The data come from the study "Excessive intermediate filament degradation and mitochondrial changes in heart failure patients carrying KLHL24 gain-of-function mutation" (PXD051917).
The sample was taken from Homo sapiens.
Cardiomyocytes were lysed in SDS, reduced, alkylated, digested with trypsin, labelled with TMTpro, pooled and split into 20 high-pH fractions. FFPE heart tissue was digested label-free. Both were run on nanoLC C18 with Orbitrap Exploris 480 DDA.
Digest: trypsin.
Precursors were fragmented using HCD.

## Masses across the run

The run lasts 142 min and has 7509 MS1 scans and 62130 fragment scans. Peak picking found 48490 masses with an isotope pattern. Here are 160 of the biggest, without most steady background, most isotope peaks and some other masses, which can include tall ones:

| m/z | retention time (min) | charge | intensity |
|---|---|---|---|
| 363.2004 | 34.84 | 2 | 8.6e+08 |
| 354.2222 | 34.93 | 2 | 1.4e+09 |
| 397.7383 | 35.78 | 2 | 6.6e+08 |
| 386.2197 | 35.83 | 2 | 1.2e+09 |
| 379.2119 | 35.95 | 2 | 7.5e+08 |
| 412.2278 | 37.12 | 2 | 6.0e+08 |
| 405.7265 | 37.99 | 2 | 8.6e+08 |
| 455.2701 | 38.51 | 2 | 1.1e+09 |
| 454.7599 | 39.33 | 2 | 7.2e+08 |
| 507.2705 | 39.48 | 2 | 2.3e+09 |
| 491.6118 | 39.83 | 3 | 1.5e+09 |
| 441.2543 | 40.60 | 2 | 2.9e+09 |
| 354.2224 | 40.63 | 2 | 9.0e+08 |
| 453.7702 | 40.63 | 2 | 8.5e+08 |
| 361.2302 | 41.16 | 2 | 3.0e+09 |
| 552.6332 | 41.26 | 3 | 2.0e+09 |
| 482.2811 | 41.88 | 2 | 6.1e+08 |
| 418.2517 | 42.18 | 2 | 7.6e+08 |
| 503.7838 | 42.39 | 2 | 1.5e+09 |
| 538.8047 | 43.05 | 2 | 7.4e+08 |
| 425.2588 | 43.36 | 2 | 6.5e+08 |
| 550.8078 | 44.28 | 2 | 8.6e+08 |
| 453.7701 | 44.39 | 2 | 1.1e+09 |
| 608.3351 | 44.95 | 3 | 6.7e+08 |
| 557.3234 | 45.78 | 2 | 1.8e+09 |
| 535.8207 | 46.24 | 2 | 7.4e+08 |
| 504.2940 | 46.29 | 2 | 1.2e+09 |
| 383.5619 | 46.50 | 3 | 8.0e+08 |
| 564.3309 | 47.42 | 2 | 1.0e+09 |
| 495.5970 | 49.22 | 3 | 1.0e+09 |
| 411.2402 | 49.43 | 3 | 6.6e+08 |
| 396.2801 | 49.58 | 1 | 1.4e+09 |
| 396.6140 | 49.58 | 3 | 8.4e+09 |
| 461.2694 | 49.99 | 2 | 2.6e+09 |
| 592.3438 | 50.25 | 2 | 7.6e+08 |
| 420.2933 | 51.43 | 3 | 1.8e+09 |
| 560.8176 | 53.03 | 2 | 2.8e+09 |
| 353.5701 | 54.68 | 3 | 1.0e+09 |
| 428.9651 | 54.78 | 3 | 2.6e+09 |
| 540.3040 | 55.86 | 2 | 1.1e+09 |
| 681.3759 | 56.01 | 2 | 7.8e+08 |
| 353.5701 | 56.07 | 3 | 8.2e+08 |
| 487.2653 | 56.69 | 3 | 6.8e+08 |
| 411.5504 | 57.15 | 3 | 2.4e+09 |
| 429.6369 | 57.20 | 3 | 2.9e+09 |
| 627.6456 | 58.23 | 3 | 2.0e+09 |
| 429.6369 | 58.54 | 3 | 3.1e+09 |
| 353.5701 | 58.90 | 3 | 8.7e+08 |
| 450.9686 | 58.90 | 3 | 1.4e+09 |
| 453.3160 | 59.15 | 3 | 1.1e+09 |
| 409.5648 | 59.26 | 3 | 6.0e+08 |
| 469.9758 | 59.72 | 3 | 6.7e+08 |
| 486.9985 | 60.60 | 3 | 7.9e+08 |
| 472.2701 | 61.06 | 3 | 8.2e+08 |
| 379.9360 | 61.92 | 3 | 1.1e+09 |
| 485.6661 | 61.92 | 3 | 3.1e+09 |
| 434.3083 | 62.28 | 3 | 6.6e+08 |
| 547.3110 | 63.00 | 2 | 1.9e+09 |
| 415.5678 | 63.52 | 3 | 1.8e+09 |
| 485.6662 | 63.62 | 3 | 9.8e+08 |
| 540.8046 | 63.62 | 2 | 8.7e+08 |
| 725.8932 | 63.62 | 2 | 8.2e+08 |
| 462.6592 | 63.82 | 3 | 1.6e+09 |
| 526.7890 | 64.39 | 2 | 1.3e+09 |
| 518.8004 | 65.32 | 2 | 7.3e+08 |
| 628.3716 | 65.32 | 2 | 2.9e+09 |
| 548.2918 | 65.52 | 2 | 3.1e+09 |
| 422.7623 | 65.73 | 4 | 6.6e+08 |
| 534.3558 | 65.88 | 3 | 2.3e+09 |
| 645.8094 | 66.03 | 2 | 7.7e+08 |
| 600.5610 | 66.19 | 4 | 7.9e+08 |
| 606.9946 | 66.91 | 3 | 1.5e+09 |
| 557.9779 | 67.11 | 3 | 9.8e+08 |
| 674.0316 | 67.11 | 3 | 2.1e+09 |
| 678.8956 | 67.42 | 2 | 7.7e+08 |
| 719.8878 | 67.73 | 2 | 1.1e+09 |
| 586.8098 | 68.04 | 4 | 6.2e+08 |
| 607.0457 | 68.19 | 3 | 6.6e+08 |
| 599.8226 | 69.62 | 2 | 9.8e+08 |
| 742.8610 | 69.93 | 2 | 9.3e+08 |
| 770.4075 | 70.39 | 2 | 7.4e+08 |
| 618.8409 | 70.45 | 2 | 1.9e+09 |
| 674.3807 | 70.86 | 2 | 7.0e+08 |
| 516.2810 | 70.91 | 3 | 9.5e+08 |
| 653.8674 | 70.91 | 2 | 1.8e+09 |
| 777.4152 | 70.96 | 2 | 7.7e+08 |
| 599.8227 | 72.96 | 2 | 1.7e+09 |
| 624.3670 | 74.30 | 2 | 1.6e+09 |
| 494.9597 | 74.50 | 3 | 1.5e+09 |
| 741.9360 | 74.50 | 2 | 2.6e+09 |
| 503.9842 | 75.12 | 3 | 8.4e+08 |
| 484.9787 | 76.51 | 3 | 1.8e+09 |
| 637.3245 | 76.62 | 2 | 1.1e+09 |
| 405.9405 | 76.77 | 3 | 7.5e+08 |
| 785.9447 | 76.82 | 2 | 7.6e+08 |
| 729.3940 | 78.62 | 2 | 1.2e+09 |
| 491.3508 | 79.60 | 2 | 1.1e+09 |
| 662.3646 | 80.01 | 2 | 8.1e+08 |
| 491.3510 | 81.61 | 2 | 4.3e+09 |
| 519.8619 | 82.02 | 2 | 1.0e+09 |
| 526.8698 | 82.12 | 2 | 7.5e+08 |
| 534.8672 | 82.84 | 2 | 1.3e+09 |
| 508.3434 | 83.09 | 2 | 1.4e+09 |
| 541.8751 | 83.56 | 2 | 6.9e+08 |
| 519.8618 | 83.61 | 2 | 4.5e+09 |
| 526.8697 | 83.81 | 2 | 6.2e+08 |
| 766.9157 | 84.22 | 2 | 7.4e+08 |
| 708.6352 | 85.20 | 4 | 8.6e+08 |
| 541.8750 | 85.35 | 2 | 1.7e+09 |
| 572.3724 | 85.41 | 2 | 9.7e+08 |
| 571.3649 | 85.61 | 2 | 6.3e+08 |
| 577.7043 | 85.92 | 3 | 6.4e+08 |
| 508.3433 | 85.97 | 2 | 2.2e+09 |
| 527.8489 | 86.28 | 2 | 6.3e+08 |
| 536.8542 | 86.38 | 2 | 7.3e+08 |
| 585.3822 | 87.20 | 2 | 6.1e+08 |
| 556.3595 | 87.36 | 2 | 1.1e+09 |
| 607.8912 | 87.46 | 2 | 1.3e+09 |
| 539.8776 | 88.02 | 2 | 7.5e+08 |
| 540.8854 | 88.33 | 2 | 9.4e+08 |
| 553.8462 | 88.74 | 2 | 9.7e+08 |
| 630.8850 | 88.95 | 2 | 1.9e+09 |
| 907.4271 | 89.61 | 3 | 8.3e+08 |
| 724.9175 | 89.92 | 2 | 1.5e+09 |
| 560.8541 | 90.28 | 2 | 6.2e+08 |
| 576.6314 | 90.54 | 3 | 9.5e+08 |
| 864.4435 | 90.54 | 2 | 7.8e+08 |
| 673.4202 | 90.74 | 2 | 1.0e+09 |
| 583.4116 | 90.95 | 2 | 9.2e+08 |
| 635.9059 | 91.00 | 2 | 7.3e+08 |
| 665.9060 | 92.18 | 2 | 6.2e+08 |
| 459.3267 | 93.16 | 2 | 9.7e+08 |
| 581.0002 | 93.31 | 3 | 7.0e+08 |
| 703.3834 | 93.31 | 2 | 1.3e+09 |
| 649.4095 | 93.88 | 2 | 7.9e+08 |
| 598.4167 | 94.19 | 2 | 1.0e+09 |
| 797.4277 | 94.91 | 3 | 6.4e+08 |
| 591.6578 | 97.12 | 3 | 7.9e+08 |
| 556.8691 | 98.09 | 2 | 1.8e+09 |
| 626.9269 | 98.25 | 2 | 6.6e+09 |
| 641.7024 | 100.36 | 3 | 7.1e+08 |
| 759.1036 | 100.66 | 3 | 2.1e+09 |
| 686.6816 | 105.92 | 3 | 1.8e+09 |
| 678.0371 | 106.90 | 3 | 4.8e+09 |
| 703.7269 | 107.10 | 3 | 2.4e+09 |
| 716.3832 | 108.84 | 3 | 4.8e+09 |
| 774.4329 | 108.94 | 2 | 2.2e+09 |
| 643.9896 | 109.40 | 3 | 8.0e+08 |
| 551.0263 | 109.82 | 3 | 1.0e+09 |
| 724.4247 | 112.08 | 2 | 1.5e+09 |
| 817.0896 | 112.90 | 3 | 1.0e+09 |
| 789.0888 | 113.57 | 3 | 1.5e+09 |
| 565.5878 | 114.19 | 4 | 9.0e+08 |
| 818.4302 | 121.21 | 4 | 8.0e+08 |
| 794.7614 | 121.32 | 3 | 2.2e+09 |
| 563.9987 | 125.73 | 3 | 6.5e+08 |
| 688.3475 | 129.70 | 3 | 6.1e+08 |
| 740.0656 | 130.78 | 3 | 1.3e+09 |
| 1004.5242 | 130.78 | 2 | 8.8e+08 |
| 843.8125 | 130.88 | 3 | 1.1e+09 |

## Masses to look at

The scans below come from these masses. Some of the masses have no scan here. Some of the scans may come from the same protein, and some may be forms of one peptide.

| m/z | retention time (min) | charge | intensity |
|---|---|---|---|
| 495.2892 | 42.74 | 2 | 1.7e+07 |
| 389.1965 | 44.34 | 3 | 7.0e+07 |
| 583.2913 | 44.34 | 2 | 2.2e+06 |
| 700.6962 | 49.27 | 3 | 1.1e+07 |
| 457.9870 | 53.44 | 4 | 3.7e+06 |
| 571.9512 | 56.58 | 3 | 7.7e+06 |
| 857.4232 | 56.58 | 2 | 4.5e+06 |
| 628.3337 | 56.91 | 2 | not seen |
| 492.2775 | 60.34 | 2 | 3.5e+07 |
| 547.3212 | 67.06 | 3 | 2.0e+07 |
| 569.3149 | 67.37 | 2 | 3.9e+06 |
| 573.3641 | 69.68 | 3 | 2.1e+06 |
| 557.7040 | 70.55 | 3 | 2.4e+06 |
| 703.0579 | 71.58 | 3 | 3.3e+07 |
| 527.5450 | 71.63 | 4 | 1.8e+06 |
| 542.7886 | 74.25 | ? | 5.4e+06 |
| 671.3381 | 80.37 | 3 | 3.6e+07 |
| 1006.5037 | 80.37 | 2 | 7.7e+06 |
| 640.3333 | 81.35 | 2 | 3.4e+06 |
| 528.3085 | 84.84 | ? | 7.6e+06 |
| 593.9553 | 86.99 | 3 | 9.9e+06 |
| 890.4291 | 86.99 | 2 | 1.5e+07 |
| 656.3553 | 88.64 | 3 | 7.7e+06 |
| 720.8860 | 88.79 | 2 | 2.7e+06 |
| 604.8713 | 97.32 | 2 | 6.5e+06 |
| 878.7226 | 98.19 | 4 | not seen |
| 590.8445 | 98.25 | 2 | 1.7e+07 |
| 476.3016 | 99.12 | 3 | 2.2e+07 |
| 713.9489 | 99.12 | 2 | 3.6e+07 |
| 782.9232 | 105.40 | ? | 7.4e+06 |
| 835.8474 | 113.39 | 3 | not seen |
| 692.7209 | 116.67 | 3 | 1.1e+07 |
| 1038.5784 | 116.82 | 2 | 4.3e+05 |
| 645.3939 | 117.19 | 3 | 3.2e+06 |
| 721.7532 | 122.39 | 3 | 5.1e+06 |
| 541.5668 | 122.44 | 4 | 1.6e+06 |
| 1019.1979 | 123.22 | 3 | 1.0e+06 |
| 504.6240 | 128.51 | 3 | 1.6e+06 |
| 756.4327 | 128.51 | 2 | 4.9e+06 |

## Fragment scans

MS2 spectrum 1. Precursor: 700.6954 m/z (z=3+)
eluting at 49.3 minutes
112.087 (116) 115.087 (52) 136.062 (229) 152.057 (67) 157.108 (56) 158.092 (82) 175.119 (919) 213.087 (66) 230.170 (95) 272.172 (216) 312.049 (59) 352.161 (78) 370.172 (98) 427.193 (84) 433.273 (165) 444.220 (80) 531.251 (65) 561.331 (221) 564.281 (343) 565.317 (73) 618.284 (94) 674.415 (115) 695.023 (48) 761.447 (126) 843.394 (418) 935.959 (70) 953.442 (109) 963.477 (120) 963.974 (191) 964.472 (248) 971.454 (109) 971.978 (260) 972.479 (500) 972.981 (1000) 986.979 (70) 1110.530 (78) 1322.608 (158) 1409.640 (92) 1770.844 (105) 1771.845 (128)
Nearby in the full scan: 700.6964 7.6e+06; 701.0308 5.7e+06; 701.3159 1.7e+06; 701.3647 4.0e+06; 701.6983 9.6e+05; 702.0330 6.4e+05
Proposed peptide: [+304.2071]-QQLSPDRQPQSSGPDR 0.99
Peaks accounted for: 112.087 R-NH3 immonium; 157.108 y1-H2O; 158.092 y1-NH3; 175.119 y1; 213.087 int PD; 370.172 y3-NH3; 427.193 y4-NH3; 433.273 b1; 444.220 y4; 531.251 y5; 561.331 b2; 564.281 y10 2+; 565.317 b7 2+; 618.284 y6; 674.415 b3; 695.023 precursor-NH3 3+; 761.447 b4; 843.394 y8; 953.442 y9-H2O; 963.477 b15 2+; 963.974 b15 2+ iso1; 964.472 b15 2+ iso2; 971.454 y9; 1110.530 y10-NH3; 1322.608 y12-NH3; 1409.640 y13-NH3

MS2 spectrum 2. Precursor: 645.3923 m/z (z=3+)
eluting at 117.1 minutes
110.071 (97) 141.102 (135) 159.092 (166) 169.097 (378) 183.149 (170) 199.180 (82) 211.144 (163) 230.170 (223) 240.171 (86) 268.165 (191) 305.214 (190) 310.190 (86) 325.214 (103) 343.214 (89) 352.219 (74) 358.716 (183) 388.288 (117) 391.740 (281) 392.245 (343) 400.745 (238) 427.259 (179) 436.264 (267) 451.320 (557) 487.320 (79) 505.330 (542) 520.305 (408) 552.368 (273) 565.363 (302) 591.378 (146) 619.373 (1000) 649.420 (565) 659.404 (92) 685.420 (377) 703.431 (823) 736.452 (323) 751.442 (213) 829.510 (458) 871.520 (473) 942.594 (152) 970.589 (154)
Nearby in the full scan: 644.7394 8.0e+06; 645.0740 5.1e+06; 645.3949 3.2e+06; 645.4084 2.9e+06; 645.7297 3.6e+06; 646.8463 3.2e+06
Proposed peptide: [+304.2071]-SQVPIILQWNK[+304.2071] 0.99
Peaks accounted for: 159.092 W immonium; 305.214 intact tag; 392.245 b1; 451.320 y1; 520.305 b2; 565.363 y2; 591.378 a3; 619.373 b3; 751.442 y3; 829.510 b5; 942.594 b6
Likely also present: [+304.2071]-SLPTPAVLLSPTK[+304.2071] (3+, m/z 644.74): 505.330 b2; 552.368 y2; 649.420 y3; 703.431 b4; 736.452 y4; 871.520 b6; 970.589 b7

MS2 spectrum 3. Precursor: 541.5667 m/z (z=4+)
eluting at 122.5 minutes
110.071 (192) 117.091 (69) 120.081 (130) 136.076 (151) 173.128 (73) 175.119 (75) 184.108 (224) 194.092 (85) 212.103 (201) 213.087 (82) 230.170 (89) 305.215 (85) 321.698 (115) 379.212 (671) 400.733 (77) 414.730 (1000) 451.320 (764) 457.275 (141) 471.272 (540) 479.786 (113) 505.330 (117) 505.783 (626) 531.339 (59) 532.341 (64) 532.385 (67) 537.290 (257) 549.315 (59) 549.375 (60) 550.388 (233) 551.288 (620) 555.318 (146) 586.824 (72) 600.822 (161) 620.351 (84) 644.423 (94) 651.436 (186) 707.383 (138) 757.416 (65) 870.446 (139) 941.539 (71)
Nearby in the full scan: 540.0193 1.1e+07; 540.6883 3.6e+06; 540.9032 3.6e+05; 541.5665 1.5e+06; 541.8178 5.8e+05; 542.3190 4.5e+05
Proposed peptide: [+304.2071]-SLHDALC[+57.0215]VLAQTVK[+304.2071] 0.99
Peaks accounted for: 110.071 H immonium; 305.215 intact tag; 321.698 b3 2+; 379.212 b4 2+; 414.730 b5 2+; 451.320 y1; 471.272 b6 2+; 505.330 b2; 550.388 y2; 551.288 b7 2+; 600.822 b8 2+; 651.436 y3; 757.416 b4; 941.539 b6

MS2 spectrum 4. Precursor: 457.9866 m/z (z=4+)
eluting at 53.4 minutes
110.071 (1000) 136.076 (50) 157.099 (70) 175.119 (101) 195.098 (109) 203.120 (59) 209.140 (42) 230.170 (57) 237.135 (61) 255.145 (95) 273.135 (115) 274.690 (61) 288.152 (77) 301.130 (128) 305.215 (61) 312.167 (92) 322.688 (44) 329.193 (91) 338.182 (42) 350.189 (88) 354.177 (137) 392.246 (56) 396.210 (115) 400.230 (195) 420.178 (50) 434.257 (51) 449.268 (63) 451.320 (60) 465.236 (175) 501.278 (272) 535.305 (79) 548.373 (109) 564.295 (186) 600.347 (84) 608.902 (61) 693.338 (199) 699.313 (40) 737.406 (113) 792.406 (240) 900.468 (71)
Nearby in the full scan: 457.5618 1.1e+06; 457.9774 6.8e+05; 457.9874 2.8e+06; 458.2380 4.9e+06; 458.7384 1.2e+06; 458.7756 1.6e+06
Proposed peptide: [+304.2071]-SGDEVHYHVTAGPR 0.99
Peaks accounted for: 110.071 H immonium; 136.076 Y immonium; 175.119 y1; 209.140 int VH-CO; 237.135 int VH; 255.145 y2-NH3; 273.135 int HY-CO; 301.130 int HY; 305.215 intact tag; 312.167 y3-NH3; 329.193 y3; 338.182 int HVT; 392.246 b1; 400.230 y4; 449.268 b2; 465.236 b6 2+; 501.278 y5; 564.295 b3; 600.347 y6; 693.338 b4; 737.406 y7; 792.406 b5; 900.468 y8

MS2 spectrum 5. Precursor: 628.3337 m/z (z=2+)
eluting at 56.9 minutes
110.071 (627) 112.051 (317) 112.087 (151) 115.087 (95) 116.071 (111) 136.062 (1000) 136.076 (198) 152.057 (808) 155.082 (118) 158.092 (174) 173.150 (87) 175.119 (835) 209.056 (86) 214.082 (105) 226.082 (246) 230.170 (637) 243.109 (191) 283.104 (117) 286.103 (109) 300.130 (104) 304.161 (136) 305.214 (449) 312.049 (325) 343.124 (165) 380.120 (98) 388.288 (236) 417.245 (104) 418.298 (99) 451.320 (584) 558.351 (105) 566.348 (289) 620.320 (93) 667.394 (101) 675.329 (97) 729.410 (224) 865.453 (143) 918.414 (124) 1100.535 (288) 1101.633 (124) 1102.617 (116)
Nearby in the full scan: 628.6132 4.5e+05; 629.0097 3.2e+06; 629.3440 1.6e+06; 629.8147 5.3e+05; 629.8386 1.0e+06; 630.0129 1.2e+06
Proposed peptide: NQGNLYDK[+304.2071] 0.99
Peaks accounted for: 136.076 Y immonium; 226.082 b2-NH3; 243.109 b2; 283.104 b3-NH3; 300.130 b3; 305.214 intact tag; 451.320 y1; 566.348 y2; 729.410 y3

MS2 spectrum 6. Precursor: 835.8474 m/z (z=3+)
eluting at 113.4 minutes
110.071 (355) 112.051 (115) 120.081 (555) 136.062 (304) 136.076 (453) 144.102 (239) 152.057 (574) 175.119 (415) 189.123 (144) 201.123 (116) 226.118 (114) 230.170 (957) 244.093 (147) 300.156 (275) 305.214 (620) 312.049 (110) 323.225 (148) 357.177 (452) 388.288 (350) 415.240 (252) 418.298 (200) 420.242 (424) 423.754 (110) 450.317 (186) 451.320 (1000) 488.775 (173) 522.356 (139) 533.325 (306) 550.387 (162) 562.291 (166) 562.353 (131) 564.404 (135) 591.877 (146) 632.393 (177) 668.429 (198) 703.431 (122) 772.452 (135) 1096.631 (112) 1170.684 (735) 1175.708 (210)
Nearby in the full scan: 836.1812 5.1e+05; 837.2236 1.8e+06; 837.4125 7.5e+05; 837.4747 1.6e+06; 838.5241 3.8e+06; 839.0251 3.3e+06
Proposed peptide: [+304.2071]-DLVASLK[+304.2071]PGTQVIVLSTR 0.90
Peaks accounted for: 175.119 y1; 305.214 intact tag; 420.242 b1; 533.325 b2; 632.393 b3; 668.429 b7 2+; 703.431 b4; 772.452 b5-H2O; 1170.684 y11

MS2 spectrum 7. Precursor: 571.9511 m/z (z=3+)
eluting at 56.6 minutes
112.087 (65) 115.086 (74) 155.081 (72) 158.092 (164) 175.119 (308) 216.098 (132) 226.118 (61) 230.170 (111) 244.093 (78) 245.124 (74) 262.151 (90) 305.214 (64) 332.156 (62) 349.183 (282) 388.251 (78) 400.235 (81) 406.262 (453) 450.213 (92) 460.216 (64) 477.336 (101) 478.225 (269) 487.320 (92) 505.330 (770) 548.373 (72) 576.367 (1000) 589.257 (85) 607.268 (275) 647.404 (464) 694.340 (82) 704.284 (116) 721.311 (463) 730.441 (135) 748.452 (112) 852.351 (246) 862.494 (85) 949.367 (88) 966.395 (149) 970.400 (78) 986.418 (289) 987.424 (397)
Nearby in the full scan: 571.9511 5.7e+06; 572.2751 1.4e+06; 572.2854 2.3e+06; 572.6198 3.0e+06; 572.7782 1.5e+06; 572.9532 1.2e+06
Proposed peptide: [+304.2071]-TVAATNMNEESSR 0.99
Peaks accounted for: 112.087 R-NH3 immonium; 158.092 y1-NH3; 175.119 y1; 216.098 int TN; 244.093 int NE; 245.124 y2-NH3; 262.151 y2; 305.214 intact tag; 332.156 y3-NH3; 349.183 y3; 406.262 b1; 460.216 y4-H2O; 477.336 a2; 478.225 y4; 487.320 b2-H2O; 505.330 b2; 548.373 a3; 576.367 b3; 589.257 y5-H2O; 607.268 y5; 647.404 b4; 704.284 y6-NH3; 721.311 y6; 730.441 b5-H2O; 748.452 b5; 852.351 y7; 862.494 b6; 949.367 y8-NH3; 966.395 y8

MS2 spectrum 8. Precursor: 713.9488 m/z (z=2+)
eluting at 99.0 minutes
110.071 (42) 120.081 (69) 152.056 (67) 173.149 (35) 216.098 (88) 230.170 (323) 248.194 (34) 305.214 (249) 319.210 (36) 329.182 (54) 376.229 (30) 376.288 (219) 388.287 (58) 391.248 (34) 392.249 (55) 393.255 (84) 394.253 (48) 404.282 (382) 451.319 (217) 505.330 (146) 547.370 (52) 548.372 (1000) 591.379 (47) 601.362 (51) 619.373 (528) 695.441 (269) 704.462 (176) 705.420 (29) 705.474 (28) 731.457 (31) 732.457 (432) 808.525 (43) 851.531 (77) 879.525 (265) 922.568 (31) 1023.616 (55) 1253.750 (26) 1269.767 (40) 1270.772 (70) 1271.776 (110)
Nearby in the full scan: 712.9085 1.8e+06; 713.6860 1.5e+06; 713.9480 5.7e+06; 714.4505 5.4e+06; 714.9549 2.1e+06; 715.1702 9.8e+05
Proposed peptide: [+304.2071]-VTNIFPK[+304.2071] 0.99
Peaks accounted for: 120.081 F immonium; 216.098 int TN; 305.214 intact tag; 329.182 int TNI; 376.288 a1; 404.282 b1; 451.319 y1; 505.330 b2; 548.372 y2; 591.379 a3; 601.362 b3-H2O; 619.373 b3; 695.441 y3; 704.462 a4; 732.457 b4; 808.525 y4; 851.531 a5; 879.525 b5; 922.568 y5; 1023.616 y6

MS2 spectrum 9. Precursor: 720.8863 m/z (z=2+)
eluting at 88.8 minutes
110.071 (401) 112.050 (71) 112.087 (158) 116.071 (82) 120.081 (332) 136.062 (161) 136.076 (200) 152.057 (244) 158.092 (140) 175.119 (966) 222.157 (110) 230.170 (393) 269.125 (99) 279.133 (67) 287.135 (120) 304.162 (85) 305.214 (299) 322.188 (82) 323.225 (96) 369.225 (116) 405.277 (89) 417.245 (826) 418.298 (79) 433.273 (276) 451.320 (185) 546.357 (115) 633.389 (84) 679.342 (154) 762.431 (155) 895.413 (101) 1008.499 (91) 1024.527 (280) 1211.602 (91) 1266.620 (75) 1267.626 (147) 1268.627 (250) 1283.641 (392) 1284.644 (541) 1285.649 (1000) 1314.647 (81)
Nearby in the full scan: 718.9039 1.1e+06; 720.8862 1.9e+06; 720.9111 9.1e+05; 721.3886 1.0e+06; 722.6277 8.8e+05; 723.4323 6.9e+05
Proposed peptide: [+304.2071]-QLSEFDIER 0.99
Peaks accounted for: 112.087 R-NH3 immonium; 120.081 F immonium; 158.092 y1-NH3; 175.119 y1; 287.135 y2-NH3; 304.162 y2; 305.214 intact tag; 405.277 a1; 417.245 y3; 433.273 b1; 546.357 b2; 633.389 b3; 679.342 y5; 762.431 b4; 895.413 y7; 1008.499 y8; 1024.527 b6

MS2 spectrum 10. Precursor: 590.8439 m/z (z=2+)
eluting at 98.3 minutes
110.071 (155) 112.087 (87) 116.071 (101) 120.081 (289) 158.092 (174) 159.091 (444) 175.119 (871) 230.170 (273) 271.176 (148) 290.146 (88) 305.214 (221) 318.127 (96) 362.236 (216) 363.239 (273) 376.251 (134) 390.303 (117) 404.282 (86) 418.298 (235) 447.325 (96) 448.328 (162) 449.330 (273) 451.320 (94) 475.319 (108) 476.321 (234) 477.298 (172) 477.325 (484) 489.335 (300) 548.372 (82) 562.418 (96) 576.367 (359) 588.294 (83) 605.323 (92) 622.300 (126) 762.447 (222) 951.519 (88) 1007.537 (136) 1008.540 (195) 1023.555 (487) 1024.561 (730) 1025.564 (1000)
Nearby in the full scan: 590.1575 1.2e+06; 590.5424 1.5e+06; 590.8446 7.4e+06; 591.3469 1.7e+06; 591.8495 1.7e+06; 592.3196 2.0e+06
Proposed peptide: [+304.2071]-ATVWMLR 0.99
Peaks accounted for: 112.087 R-NH3 immonium; 158.092 y1-NH3; 159.091 W immonium; 175.119 y1; 271.176 y2-NH3; 305.214 intact tag; 376.251 b1; 477.298 b2; 548.372 a3; 576.367 b3; 588.294 y4-NH3; 605.323 y4; 762.447 b4

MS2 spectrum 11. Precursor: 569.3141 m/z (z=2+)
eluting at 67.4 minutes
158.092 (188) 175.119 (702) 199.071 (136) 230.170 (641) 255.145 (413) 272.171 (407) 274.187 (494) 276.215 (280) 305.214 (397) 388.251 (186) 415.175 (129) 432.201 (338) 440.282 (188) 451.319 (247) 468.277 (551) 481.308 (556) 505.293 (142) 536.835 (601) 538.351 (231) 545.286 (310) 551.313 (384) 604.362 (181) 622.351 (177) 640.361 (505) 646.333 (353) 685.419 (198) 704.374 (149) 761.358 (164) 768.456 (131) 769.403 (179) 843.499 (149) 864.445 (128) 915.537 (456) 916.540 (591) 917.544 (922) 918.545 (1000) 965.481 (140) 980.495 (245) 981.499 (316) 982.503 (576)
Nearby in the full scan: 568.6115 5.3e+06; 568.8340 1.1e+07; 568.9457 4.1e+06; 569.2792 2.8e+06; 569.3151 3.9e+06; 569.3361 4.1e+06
Proposed peptide: [+304.2071]-EAVMEVR 0.90
Peaks accounted for: 158.092 y1-NH3; 175.119 y1; 274.187 y2; 305.214 intact tag; 505.293 b2; 604.362 b3; 704.374 y6; 864.445 b5
Likely also present: [+304.2071]-YTAESSDTLC[+57.0215]PR (3+, m/z 568.61): 272.171 y2; 432.201 y3; 545.286 y4; 640.361 b3; 646.333 y5; 761.358 y6; 769.403 b4

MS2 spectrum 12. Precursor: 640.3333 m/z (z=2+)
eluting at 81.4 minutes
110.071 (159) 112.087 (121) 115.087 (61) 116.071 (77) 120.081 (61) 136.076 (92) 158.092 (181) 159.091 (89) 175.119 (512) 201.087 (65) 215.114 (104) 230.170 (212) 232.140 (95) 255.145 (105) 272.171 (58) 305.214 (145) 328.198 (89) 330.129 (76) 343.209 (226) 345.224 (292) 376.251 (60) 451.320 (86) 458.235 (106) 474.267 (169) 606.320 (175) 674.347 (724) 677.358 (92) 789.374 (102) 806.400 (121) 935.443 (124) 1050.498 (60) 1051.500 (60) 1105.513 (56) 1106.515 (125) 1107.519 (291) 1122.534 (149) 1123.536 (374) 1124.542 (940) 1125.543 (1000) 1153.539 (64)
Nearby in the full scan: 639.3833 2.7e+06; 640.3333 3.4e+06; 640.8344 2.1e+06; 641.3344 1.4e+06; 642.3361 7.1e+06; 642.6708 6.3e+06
Proposed peptide: [+304.2071]-WDAEELGR 0.99
Peaks accounted for: 112.087 R-NH3 immonium; 158.092 y1-NH3; 159.091 W immonium; 175.119 y1; 215.114 y2-NH3; 232.140 y2; 305.214 intact tag; 328.198 y3-NH3; 330.129 int AEE; 345.224 y3; 474.267 y4; 606.320 b2; 674.347 y6; 677.358 b3; 789.374 y7; 806.400 b4; 935.443 b5

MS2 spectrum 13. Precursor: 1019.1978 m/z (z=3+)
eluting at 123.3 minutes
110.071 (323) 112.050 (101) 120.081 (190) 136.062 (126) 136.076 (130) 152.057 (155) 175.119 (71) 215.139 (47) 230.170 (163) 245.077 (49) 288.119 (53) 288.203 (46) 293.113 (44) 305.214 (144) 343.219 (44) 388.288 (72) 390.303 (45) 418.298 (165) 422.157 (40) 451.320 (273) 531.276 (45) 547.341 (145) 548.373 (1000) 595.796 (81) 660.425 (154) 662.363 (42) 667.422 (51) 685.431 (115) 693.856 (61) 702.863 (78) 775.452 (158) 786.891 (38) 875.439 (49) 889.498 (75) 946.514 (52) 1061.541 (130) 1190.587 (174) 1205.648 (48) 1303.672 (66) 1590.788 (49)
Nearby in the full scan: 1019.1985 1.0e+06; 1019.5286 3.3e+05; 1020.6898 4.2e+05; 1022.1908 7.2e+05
Proposed peptide: [+304.2071]-IEIDNGDELTADFLYEEVHPK[+304.2071] 0.99
Peaks accounted for: 110.071 H immonium; 120.081 F immonium; 136.076 Y immonium; 215.139 int LT; 245.077 int DE; 288.119 int TAD; 293.113 int YE; 305.214 intact tag; 343.219 y3 2+; 390.303 a1; 418.298 b1; 422.157 int YEE; 451.320 y1; 547.341 b2; 548.373 y2; 660.425 b3; 667.422 y3-H2O; 685.431 y3; 775.452 b4; 889.498 b5; 946.514 b6; 1061.541 b7; 1190.587 b8; 1205.648 y7; 1303.672 b9; 1590.788 b12

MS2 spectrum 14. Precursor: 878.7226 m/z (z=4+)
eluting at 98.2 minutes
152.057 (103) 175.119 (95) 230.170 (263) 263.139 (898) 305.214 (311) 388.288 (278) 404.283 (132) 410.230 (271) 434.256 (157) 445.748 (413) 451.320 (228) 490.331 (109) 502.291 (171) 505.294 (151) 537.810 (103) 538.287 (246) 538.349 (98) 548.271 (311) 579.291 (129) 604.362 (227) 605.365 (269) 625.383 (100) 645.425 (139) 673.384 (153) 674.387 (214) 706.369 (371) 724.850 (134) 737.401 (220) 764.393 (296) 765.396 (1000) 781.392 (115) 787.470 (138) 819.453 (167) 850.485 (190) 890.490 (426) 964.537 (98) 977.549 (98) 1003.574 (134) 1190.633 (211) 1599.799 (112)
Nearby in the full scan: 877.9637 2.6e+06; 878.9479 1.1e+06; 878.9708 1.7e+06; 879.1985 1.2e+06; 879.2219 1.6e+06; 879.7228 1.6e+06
Proposed peptide: [+304.2071]-ASNELALAELEEEEGK[+304.2071]PEGPANSSK[+304.2071] 0.90
Peaks accounted for: 305.214 intact tag; 445.748 y6-NH3 2+; 451.320 y1; 538.287 y8-H2O 2+; 538.349 y2; 625.383 y3; 706.369 b4; 819.453 b5; 890.490 b6; 964.537 y7; 1003.574 b7; 1190.633 y9

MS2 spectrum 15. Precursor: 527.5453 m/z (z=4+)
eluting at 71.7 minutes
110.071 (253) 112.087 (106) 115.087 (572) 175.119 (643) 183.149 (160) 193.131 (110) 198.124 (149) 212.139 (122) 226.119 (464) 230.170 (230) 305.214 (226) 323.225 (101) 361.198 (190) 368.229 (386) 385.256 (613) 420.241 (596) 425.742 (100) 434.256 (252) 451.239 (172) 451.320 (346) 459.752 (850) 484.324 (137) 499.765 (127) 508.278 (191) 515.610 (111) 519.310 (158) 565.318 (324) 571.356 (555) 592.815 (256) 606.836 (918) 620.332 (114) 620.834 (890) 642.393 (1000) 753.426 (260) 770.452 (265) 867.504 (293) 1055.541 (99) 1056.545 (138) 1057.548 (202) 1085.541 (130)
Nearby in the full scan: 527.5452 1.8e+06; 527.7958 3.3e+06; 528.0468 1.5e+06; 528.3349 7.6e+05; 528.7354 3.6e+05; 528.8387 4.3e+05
Proposed peptide: [+304.2071]-DVNERPPQPQASVPLR 0.99
Peaks accounted for: 112.087 R-NH3 immonium; 175.119 y1; 193.131 y3 2+; 198.124 int PQ-CO; 226.119 int PQ; 305.214 intact tag; 368.229 y3-NH3; 385.256 y3; 420.241 b1; 425.742 y8-NH3 2+; 434.256 y8 2+; 451.239 b5-NH3 2+; 459.752 b5 2+; 484.324 y4; 499.765 b6-NH3 2+; 508.278 b6 2+; 519.310 b2; 571.356 y5; 620.834 b8 2+; 642.393 y6; 753.426 y7-NH3; 770.452 y7; 867.504 y8

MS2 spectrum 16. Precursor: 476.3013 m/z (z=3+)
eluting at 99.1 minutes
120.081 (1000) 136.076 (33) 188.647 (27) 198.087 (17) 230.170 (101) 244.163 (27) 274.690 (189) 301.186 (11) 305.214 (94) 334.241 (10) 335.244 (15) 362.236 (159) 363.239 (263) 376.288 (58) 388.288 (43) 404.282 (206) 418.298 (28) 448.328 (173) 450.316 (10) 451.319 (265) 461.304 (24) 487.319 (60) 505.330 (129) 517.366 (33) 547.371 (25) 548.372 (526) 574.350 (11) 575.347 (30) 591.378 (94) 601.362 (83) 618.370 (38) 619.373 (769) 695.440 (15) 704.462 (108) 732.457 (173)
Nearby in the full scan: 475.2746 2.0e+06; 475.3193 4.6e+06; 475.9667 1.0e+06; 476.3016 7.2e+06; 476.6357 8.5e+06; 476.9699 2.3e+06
The same neutral mass as scan 8, in a different charge state and at about the same time. Recurring here: scan 8's b1, b2, b3, b4, y1, y2 and y3.
Proposed peptide: [+304.2071]-VTNIFPK[+304.2071] 0.99
Peaks accounted for: 120.081 F immonium; 274.690 y2 2+; 305.214 intact tag; 376.288 a1; 404.282 b1; 451.319 y1; 487.319 b2-H2O; 505.330 b2; 548.372 y2; 591.378 a3; 601.362 b3-H2O; 619.373 b3; 695.440 y3; 704.462 a4; 732.457 b4

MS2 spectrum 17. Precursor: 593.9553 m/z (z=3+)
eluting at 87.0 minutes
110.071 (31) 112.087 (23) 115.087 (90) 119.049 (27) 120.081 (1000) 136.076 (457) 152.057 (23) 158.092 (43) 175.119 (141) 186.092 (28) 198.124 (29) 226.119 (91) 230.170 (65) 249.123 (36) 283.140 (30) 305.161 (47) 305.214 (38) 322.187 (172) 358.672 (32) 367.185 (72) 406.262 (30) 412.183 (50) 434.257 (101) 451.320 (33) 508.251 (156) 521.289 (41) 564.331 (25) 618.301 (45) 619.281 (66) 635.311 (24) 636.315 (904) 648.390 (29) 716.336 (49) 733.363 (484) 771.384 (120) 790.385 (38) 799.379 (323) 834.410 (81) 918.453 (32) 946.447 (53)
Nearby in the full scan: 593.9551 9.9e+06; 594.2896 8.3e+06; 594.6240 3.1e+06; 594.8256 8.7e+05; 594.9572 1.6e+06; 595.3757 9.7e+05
Proposed peptide: [+304.2071]-ESDYFTPQGEFR 0.99
Peaks accounted for: 112.087 R-NH3 immonium; 120.081 F immonium; 136.076 Y immonium; 158.092 y1-NH3; 175.119 y1; 226.119 y3 2+; 249.123 int FT; 283.140 int PQG; 305.161 y2-NH3; 305.214 intact tag; 322.187 y2; 358.672 y6-NH3 2+; 367.185 y6 2+; 406.262 a1; 412.183 int PQGE; 434.257 b1; 508.251 y4; 521.289 b2; 618.301 b3-H2O; 619.281 y5-NH3; 636.315 b3; 716.336 y6-NH3; 733.363 y6; 771.384 a4; 799.379 b4; 834.410 y7; 918.453 a5; 946.447 b5

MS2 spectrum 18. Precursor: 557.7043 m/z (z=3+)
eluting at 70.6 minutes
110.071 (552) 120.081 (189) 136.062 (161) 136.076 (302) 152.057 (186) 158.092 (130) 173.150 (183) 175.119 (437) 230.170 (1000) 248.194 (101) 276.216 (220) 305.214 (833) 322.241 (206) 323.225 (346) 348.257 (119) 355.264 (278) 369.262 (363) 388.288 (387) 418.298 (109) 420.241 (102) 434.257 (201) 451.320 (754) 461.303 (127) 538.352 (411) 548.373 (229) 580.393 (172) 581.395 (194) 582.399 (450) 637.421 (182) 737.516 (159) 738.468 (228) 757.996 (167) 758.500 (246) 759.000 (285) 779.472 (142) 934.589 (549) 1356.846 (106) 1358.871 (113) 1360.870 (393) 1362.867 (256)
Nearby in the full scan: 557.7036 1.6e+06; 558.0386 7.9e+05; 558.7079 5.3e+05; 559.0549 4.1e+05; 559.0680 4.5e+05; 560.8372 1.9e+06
Proposed peptide: [+304.2071]-K[+304.2071]PVTVSK[+304.2071] 0.99
Peaks accounted for: 305.214 intact tag; 369.262 b1 2+; 451.320 y1; 538.352 y2; 637.421 y3; 737.516 b1; 738.468 y4; 934.589 y6

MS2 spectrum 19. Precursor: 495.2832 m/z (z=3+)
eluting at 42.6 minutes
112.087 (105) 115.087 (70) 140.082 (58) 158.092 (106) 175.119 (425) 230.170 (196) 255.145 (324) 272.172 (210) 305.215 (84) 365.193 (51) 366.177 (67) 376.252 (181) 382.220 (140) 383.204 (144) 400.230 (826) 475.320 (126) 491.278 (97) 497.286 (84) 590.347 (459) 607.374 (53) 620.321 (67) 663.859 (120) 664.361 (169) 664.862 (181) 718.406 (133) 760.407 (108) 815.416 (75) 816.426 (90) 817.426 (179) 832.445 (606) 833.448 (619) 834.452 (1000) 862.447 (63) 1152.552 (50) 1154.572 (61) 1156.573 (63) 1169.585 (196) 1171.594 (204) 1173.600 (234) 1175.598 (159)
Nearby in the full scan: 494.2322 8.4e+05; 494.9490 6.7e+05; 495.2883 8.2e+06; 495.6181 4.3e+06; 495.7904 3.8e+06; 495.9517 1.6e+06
Proposed peptide: [+304.2071]-ADEEQK[+304.2071]R 0.55 / anything else 0.45
Peaks accounted for: 112.087 R-NH3 immonium; 158.092 y1-NH3; 175.119 y1; 305.215 intact tag; 376.252 b1; 491.278 b2; 497.286 y5 2+; 620.321 b3

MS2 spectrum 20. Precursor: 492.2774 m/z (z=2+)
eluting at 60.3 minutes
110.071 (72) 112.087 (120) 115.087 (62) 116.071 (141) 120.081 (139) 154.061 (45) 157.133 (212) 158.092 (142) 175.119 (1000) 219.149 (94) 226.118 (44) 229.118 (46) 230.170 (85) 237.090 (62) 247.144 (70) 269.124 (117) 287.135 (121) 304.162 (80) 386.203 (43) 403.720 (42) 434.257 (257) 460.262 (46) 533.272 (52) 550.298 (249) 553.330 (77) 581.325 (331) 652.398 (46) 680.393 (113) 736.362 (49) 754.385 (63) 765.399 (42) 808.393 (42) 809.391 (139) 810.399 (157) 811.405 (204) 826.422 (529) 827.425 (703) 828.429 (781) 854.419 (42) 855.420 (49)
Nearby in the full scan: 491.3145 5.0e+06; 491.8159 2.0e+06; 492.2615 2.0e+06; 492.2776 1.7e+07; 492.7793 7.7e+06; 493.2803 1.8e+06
Proposed peptide: no reliable match

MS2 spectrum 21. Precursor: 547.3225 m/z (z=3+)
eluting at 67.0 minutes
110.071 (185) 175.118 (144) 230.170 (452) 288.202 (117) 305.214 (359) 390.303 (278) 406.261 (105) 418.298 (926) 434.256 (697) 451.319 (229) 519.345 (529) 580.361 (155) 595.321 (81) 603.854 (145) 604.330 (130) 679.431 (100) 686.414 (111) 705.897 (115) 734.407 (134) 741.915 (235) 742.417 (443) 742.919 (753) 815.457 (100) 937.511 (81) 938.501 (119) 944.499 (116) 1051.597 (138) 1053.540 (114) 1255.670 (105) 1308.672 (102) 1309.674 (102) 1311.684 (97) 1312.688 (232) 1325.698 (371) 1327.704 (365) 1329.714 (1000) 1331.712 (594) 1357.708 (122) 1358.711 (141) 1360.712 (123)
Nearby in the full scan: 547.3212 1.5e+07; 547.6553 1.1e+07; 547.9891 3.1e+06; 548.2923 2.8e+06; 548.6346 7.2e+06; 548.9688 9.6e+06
Proposed peptide: [+304.2071]-ELREEVEK[+304.2071] 0.99
Peaks accounted for: 305.214 intact tag; 406.261 a1; 434.256 b1; 451.319 y1; 519.345 a2; 580.361 y2; 595.321 b7 2+; 603.854 y7 2+; 679.431 y3; 686.414 b3-NH3; 815.457 b4-NH3; 937.511 y5; 944.499 b5-NH3

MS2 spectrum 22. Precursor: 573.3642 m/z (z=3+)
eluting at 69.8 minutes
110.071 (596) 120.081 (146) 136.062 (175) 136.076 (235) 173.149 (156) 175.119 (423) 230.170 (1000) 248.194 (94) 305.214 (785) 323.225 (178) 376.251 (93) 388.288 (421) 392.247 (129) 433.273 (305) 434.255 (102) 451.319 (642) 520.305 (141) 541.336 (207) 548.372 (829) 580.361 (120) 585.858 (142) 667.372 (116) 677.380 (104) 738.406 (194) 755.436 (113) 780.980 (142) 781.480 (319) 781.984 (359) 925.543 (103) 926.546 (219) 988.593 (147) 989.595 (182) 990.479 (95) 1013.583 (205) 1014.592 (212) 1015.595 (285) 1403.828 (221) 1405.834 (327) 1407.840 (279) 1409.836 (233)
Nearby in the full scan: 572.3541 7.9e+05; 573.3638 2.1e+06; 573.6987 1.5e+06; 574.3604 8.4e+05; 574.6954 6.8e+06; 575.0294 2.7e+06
Proposed peptide: [+304.2071]-QSFAK[+304.2071]PK[+304.2071] 0.99
Peaks accounted for: 120.081 F immonium; 305.214 intact tag; 433.273 b1; 451.319 y1; 520.305 b2; 548.372 y2; 585.858 b5 2+; 667.372 b3; 738.406 b4

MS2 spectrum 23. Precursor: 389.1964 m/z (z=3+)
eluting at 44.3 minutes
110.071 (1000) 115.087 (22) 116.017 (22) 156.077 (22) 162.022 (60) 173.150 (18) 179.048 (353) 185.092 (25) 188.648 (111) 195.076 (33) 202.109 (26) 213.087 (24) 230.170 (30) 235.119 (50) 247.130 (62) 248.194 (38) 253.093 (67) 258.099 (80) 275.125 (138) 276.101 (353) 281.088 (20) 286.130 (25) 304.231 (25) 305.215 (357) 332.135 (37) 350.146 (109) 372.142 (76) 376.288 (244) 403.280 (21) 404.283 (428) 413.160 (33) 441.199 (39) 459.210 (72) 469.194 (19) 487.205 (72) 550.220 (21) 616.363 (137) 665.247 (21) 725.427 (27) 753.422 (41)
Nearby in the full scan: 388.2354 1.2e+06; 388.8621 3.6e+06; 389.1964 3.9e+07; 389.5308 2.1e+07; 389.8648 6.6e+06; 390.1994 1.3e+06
Proposed peptide: [+304.2071]-VPDHHPC[+57.0215] 0.99
Peaks accounted for: 110.071 H immonium; 179.048 y1; 185.092 int PD-CO; 213.087 int PD; 235.119 int HP; 247.130 int HH-CO; 253.093 int DH; 275.125 int HH; 276.101 y2; 305.215 intact tag; 350.146 int PDH; 376.288 a1; 404.283 b1; 413.160 y3; 487.205 int PDHH; 550.220 y4; 616.363 b3; 665.247 y5; 725.427 a4; 753.422 b4

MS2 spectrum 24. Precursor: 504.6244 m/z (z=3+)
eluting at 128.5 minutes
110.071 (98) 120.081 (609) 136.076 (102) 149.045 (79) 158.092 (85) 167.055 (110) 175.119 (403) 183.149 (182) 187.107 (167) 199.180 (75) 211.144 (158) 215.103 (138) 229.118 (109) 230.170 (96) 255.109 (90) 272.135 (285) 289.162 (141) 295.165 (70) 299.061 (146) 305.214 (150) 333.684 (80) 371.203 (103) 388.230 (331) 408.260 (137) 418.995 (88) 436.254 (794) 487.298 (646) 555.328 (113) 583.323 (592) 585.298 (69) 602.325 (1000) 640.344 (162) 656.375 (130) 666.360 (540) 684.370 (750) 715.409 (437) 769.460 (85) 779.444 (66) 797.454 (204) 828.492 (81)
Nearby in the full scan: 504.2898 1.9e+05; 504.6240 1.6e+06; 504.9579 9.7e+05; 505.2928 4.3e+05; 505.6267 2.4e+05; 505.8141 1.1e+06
Proposed peptide: [+304.2071]-MFTLLDVVNR 0.99
Peaks accounted for: 120.081 F immonium; 158.092 y1-NH3; 175.119 y1; 187.107 int DV-CO; 215.103 int DV; 229.118 int LD; 272.135 y2-NH3; 289.162 y2; 305.214 intact tag; 371.203 y3-NH3; 388.230 y3; 408.260 a1; 436.254 b1; 487.298 y4; 555.328 a2; 583.323 b2; 585.298 y5-NH3; 602.325 y5; 656.375 a3; 666.360 b3-H2O; 684.370 b3; 715.409 y6; 769.460 a4; 779.444 b4-H2O; 797.454 b4; 828.492 y7

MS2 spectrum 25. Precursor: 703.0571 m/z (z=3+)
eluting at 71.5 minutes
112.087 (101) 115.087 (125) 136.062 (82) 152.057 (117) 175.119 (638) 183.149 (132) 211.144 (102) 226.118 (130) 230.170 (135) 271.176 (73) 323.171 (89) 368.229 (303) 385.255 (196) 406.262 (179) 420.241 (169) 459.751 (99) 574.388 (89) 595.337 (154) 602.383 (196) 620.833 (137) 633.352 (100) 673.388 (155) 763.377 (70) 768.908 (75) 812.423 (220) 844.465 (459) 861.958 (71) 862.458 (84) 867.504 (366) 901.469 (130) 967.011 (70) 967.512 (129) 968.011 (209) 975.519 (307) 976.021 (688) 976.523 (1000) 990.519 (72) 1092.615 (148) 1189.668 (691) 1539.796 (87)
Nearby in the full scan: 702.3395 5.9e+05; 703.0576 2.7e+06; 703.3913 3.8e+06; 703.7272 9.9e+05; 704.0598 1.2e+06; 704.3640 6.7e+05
The same neutral mass as scan 15, at another charge and at about the same time. Recurring here: that scan's b1, b5 2+, b8 2+, y1, y3 and y8.
Proposed peptide: [+304.2071]-DVNERPPQPQASVPLR 0.99
Peaks accounted for: 112.087 R-NH3 immonium; 175.119 y1; 183.149 int PL-CO; 211.144 int PL; 226.118 int PQ; 271.176 y2-NH3; 323.171 int PPQ; 368.229 y3-NH3; 385.255 y3; 420.241 b1; 459.751 b5 2+; 595.337 y11 2+; 620.833 b8 2+; 633.352 b3; 673.388 y12 2+; 768.908 b11 2+; 812.423 b12 2+; 844.465 y15 2+; 861.958 b13 2+; 862.458 b13 2+ iso1; 867.504 y8; 901.469 b5-NH3; 1092.615 y10; 1189.668 y11

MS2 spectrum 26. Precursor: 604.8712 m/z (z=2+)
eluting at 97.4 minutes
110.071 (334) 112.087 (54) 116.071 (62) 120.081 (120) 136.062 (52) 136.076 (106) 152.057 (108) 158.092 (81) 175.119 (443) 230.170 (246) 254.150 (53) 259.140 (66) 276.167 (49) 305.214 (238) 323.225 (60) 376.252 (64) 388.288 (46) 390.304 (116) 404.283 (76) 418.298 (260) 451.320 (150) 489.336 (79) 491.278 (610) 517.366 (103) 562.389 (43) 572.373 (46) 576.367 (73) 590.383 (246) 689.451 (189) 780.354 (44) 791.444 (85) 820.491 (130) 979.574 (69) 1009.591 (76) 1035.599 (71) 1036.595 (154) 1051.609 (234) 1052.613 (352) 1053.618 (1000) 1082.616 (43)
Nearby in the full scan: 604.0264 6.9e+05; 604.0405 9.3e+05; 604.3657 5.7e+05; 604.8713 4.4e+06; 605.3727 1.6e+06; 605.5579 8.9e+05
Proposed peptide: [+304.2071]-LATVMLTR 0.99
Peaks accounted for: 112.087 R-NH3 immonium; 158.092 y1-NH3; 175.119 y1; 259.140 y2-NH3; 276.167 y2; 305.214 intact tag; 390.304 a1; 418.298 b1; 489.336 b2; 562.389 a3; 572.373 b3-H2O; 590.383 b3; 689.451 b4; 791.444 y7; 820.491 b5

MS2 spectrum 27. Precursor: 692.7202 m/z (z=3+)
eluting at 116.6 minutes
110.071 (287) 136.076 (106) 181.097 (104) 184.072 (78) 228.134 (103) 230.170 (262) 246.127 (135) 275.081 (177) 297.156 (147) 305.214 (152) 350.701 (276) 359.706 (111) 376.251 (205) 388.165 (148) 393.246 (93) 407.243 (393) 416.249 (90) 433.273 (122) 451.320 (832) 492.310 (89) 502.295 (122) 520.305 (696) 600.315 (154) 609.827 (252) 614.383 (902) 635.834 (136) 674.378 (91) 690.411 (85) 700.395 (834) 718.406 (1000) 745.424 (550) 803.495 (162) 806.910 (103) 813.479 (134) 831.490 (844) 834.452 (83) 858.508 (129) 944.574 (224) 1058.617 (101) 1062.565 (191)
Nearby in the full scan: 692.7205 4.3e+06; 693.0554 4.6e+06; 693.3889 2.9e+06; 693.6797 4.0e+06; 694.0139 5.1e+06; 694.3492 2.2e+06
Proposed peptide: [+304.2071]-AGSPTLLNC[+57.0215]LMYK[+304.2071] 0.99
Peaks accounted for: 136.076 Y immonium; 228.134 int LN; 275.081 int NC[+57.0215]; 305.214 intact tag; 376.251 b1; 388.165 int LNC[+57.0215]; 433.273 b2; 451.320 y1; 492.310 a3; 502.295 b3-H2O; 520.305 b3; 614.383 y2; 690.411 a5; 700.395 b5-H2O; 718.406 b5; 745.424 y3; 803.495 a6; 813.479 b6-H2O; 831.490 b6; 858.508 y4; 944.574 b7; 1058.617 b8

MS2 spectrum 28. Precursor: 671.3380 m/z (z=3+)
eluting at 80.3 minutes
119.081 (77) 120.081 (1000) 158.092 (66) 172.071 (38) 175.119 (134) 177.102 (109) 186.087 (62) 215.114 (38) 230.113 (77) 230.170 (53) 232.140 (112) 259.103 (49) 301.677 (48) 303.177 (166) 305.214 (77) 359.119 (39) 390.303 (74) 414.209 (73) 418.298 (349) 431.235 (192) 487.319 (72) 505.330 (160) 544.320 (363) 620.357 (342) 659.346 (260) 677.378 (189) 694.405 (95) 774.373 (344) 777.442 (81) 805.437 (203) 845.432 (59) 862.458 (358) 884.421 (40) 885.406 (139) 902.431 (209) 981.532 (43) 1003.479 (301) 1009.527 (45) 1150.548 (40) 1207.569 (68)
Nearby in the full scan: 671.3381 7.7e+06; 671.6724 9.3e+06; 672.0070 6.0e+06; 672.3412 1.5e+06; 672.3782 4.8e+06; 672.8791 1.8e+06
Proposed peptide: [+304.2071]-LSDGQGFTQDDIQAGR 0.99
Peaks accounted for: 120.081 F immonium; 158.092 y1-NH3; 175.119 y1; 186.087 int GQ; 215.114 y2-NH3; 230.113 int TQ; 232.140 y2; 303.177 y3; 305.214 intact tag; 359.119 int QDD; 390.303 a1; 414.209 y4-NH3; 418.298 b1; 431.235 y4; 487.319 b2-H2O; 505.330 b2; 544.320 y5; 620.357 b3; 659.346 y6; 677.378 b4; 774.373 y7; 777.442 a5; 805.437 b5; 845.432 b6-NH3; 862.458 b6; 884.421 y8-H2O; 885.406 y8-NH3; 902.431 y8; 981.532 a7; 1003.479 y9; 1009.527 b7; 1150.548 y10; 1207.569 y11

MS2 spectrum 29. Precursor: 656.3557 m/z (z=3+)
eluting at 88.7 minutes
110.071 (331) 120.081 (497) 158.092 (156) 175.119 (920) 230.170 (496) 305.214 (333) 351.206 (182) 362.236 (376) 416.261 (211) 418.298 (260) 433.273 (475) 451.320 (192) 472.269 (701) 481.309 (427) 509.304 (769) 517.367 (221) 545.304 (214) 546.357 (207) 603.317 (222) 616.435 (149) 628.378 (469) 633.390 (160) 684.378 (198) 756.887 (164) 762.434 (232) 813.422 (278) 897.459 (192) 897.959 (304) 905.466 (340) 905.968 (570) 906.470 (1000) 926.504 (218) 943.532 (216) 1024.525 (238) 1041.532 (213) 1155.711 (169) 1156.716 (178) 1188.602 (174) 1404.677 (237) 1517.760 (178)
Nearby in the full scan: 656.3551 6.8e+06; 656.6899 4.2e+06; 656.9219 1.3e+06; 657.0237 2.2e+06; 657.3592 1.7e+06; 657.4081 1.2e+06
Relative to scan 9, this peptide measures about 526.29 Da heavier. The peaks in common include scan 9's b1, b2, b3, b4, b6 and y1. Shifted by that mass: that scan's y3 to 943.532 (y7 here).
Proposed peptide: [+304.2071]-QLSEFDIEREQLR 0.99
Peaks accounted for: 120.081 F immonium; 158.092 y1-NH3; 175.119 y1; 305.214 intact tag; 351.206 y5 2+; 416.261 y3; 433.273 b1; 472.269 y7 2+; 545.304 y4; 546.357 b2; 603.317 y9 2+; 633.390 b3; 684.378 y5-NH3; 762.434 b4; 813.422 y6-NH3; 926.504 y7-NH3; 943.532 y7; 1024.525 b6; 1041.532 y8-NH3; 1188.602 y9-NH3; 1404.677 y11-NH3; 1517.760 y12-NH3

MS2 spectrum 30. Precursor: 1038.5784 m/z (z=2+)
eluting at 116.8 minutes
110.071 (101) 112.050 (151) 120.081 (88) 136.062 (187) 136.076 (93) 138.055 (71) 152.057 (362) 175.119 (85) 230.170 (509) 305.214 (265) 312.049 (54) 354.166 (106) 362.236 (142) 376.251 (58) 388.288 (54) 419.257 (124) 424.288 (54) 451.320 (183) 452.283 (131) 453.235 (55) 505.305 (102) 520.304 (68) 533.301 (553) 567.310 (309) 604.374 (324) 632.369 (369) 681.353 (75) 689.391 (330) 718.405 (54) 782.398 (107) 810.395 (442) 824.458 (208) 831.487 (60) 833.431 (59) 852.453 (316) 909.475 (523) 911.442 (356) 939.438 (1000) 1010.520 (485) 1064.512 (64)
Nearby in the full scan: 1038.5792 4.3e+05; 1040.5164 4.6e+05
The same neutral mass as scan 27, in a different charge state and at about the same time. The peaks in common include scan 27's b1, b3, b5, b6 and y1.
Proposed peptide: [+304.2071]-AGSPTLLNC[+57.0215]LMYK[+304.2071] 0.90
Peaks accounted for: 136.076 Y immonium; 305.214 intact tag; 376.251 b1; 451.320 y1; 520.304 b3; 718.405 b5; 831.487 b6

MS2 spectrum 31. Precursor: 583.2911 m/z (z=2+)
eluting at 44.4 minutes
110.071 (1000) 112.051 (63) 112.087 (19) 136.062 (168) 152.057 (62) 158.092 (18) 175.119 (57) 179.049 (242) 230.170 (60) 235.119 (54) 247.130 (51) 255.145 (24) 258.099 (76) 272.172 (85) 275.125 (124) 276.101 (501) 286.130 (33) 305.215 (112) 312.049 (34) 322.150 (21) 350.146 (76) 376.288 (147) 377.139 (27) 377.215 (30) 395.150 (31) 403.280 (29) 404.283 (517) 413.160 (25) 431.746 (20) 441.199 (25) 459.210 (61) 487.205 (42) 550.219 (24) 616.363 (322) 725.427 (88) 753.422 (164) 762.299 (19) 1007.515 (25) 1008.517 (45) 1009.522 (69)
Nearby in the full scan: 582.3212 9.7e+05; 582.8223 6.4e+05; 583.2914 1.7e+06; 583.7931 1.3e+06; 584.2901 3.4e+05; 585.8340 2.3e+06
The same neutral mass as scan 23, at another charge and at about the same time. Shared peaks include that scan's b1, b3, b4, y1, y2, y3 and y4.
Proposed peptide: [+304.2071]-VPDHHPC[+57.0215] 0.99
Peaks accounted for: 110.071 H immonium; 179.049 y1; 235.119 int HP; 247.130 int HH-CO; 275.125 int HH; 276.101 y2; 305.215 intact tag; 350.146 int PDH; 376.288 a1; 377.215 b4 2+; 395.150 y3-H2O; 404.283 b1; 413.160 y3; 487.205 int PDHH; 550.219 y4; 616.363 b3; 725.427 a4; 753.422 b4; 762.299 y6

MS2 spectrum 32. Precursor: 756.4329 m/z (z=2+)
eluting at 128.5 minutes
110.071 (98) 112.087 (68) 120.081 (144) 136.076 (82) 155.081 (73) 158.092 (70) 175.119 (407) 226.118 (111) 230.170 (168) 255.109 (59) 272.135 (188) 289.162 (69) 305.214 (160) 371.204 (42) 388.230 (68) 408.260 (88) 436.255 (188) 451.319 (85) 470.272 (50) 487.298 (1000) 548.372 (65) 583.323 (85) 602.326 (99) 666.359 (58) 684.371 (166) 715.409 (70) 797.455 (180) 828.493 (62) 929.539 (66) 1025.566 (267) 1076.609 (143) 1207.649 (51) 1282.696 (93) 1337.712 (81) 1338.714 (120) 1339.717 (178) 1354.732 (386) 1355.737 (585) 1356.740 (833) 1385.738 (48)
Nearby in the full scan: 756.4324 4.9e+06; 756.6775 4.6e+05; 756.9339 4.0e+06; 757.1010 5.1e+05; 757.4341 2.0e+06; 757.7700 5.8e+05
The same neutral mass as scan 24, in a different charge state and at about the same time. Recurring here: scan 24's b4, y1, y2, y3, y4, y5, y6 and y7.
Proposed peptide: [+304.2071]-MFTLLDVVNR 0.99
Peaks accounted for: 112.087 R-NH3 immonium; 120.081 F immonium; 158.092 y1-NH3; 175.119 y1; 272.135 y2-NH3; 289.162 y2; 305.214 intact tag; 371.204 y3-NH3; 388.230 y3; 408.260 a1; 436.255 b1; 470.272 y4-NH3; 487.298 y4; 583.323 b2; 602.326 y5; 666.359 b3-H2O; 684.371 b3; 715.409 y6; 797.455 b4; 828.493 y7; 929.539 y8; 1025.566 b6; 1076.609 y9

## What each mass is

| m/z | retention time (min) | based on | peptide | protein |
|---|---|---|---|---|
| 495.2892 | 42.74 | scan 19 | [+304.2071]-ADEEQK[+304.2071]R (uncertain) | RAB15, if the peptide is right |
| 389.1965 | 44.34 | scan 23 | [+304.2071]-VPDHHPC[+57.0215] | CCT2 |
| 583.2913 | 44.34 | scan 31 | [+304.2071]-VPDHHPC[+57.0215] | CCT2 |
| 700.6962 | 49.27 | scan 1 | [+304.2071]-QQLSPDRQPQSSGPDR | KIF13A |
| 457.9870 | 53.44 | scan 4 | [+304.2071]-SGDEVHYHVTAGPR | CSPG4 |
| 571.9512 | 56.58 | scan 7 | [+304.2071]-TVAATNMNEESSR | KIF13A (or a close relative) |
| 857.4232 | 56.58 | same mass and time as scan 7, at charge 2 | [+304.2071]-TVAATNMNEESSR | KIF13A (or a close relative) |
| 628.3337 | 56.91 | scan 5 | NQGNLYDK[+304.2071] | STT3B |
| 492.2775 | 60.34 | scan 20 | not assigned | - |
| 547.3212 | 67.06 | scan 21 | [+304.2071]-ELREEVEK[+304.2071] | KIF13A |
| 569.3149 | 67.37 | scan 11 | [+304.2071]-EAVMEVR | SCFD2 |
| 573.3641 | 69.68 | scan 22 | [+304.2071]-QSFAK[+304.2071]PK[+304.2071] | TWF1 |
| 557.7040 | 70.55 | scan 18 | [+304.2071]-K[+304.2071]PVTVSK[+304.2071] | CTTNBP2NL |
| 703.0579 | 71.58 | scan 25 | [+304.2071]-DVNERPPQPQASVPLR | CSPG4 |
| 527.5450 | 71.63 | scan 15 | [+304.2071]-DVNERPPQPQASVPLR | CSPG4 |
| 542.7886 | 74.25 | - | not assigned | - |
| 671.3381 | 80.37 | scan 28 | [+304.2071]-LSDGQGFTQDDIQAGR | CSPG4 |
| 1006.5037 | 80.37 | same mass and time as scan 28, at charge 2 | [+304.2071]-LSDGQGFTQDDIQAGR | CSPG4 |
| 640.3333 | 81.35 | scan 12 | [+304.2071]-WDAEELGR | NBAS |
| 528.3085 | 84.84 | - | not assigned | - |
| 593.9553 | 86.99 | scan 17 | [+304.2071]-ESDYFTPQGEFR | STT3B |
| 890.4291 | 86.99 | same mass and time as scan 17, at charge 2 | [+304.2071]-ESDYFTPQGEFR | STT3B |
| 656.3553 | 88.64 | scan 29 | [+304.2071]-QLSEFDIEREQLR | CTTNBP2NL |
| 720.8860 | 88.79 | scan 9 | [+304.2071]-QLSEFDIER | CTTNBP2NL |
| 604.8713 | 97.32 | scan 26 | [+304.2071]-LATVMLTR | NBAS |
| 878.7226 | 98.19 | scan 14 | [+304.2071]-ASNELALAELEEEEGK[+304.2071]PEGPANSSK[+304.2071] | RAB15 |
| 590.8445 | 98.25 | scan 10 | [+304.2071]-ATVWMLR | CSPG4 |
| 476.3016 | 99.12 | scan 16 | [+304.2071]-VTNIFPK[+304.2071] | STT3B |
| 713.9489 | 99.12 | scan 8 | [+304.2071]-VTNIFPK[+304.2071] | STT3B |
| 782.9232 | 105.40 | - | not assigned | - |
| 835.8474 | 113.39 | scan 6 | [+304.2071]-DLVASLK[+304.2071]PGTQVIVLSTR | SCFD2 |
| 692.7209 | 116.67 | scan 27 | [+304.2071]-AGSPTLLNC[+57.0215]LMYK[+304.2071] | STT3B |
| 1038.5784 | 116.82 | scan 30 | [+304.2071]-AGSPTLLNC[+57.0215]LMYK[+304.2071] | STT3B |
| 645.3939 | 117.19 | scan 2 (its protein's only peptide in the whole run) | [+304.2071]-SQVPIILQWNK[+304.2071] | LGI2 (rests on one peptide) |
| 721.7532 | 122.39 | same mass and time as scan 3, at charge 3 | [+304.2071]-SLHDALC[+57.0215]VLAQTVK[+304.2071] | CCT2 |
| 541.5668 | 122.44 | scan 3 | [+304.2071]-SLHDALC[+57.0215]VLAQTVK[+304.2071] | CCT2 |
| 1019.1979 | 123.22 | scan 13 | [+304.2071]-IEIDNGDELTADFLYEEVHPK[+304.2071] | TWF1 |
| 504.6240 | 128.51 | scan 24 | [+304.2071]-MFTLLDVVNR | CSPG4 |
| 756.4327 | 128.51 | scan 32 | [+304.2071]-MFTLLDVVNR | CSPG4 |

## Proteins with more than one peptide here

- Scans 1, 7 and 21: 3 peptides of Kinesin-like protein KIF13A (KIF13A, Q9H1H9). These scans cover residues 208-220, 369-376 and 633-648 of its 1805 residues. 1 of the peptides could also come from a close relative.
- Scans 3, 23 and 31: 2 peptides of T-complex protein 1 subunit beta (CCT2, P78371). These scans cover residues 389-402 and 529-535 of its 535 residues.
- Scans 4, 10, 15, 24, 25, 28 and 32: 5 peptides of Chondroitin sulfate proteoglycan 4 (CSPG4, Q6UVK1). These scans cover residues 493-502, 782-788, 841-856, 1160-1173 and 1827-1842 of its 2322 residues.
- Scans 5, 8, 16, 17, 27 and 30: 4 peptides of Dolichyl-diphosphooligosaccharide--protein glycosyltransferase subunit STT3B (STT3B, Q8TCJ2). These scans cover residues 506-513, 692-703, 707-719 and 787-793 of its 826 residues.
- Scans 6 and 11: 2 peptides of Sec1 family domain-containing protein 2 (SCFD2, Q8WU76). These scans cover residues 354-360 and 644-661 of its 684 residues.
- Scans 9, 18 and 29: 3 peptides of CTTNBP2 N-terminal-like protein (CTTNBP2NL, Q9P2B4). These scans cover residues 238-250 and 292-298 of its 639 residues.
- Scans 12 and 26: 2 peptides of NBAS subunit of NRZ tethering complex (NBAS, A2RRP1). These scans cover residues 2200-2207 and 2325-2332 of its 2371 residues.
- Scans 13 and 22: 2 peptides of Twinfilin-1 (TWF1, Q12792). These scans cover residues 295-315 and 321-327 of its 350 residues.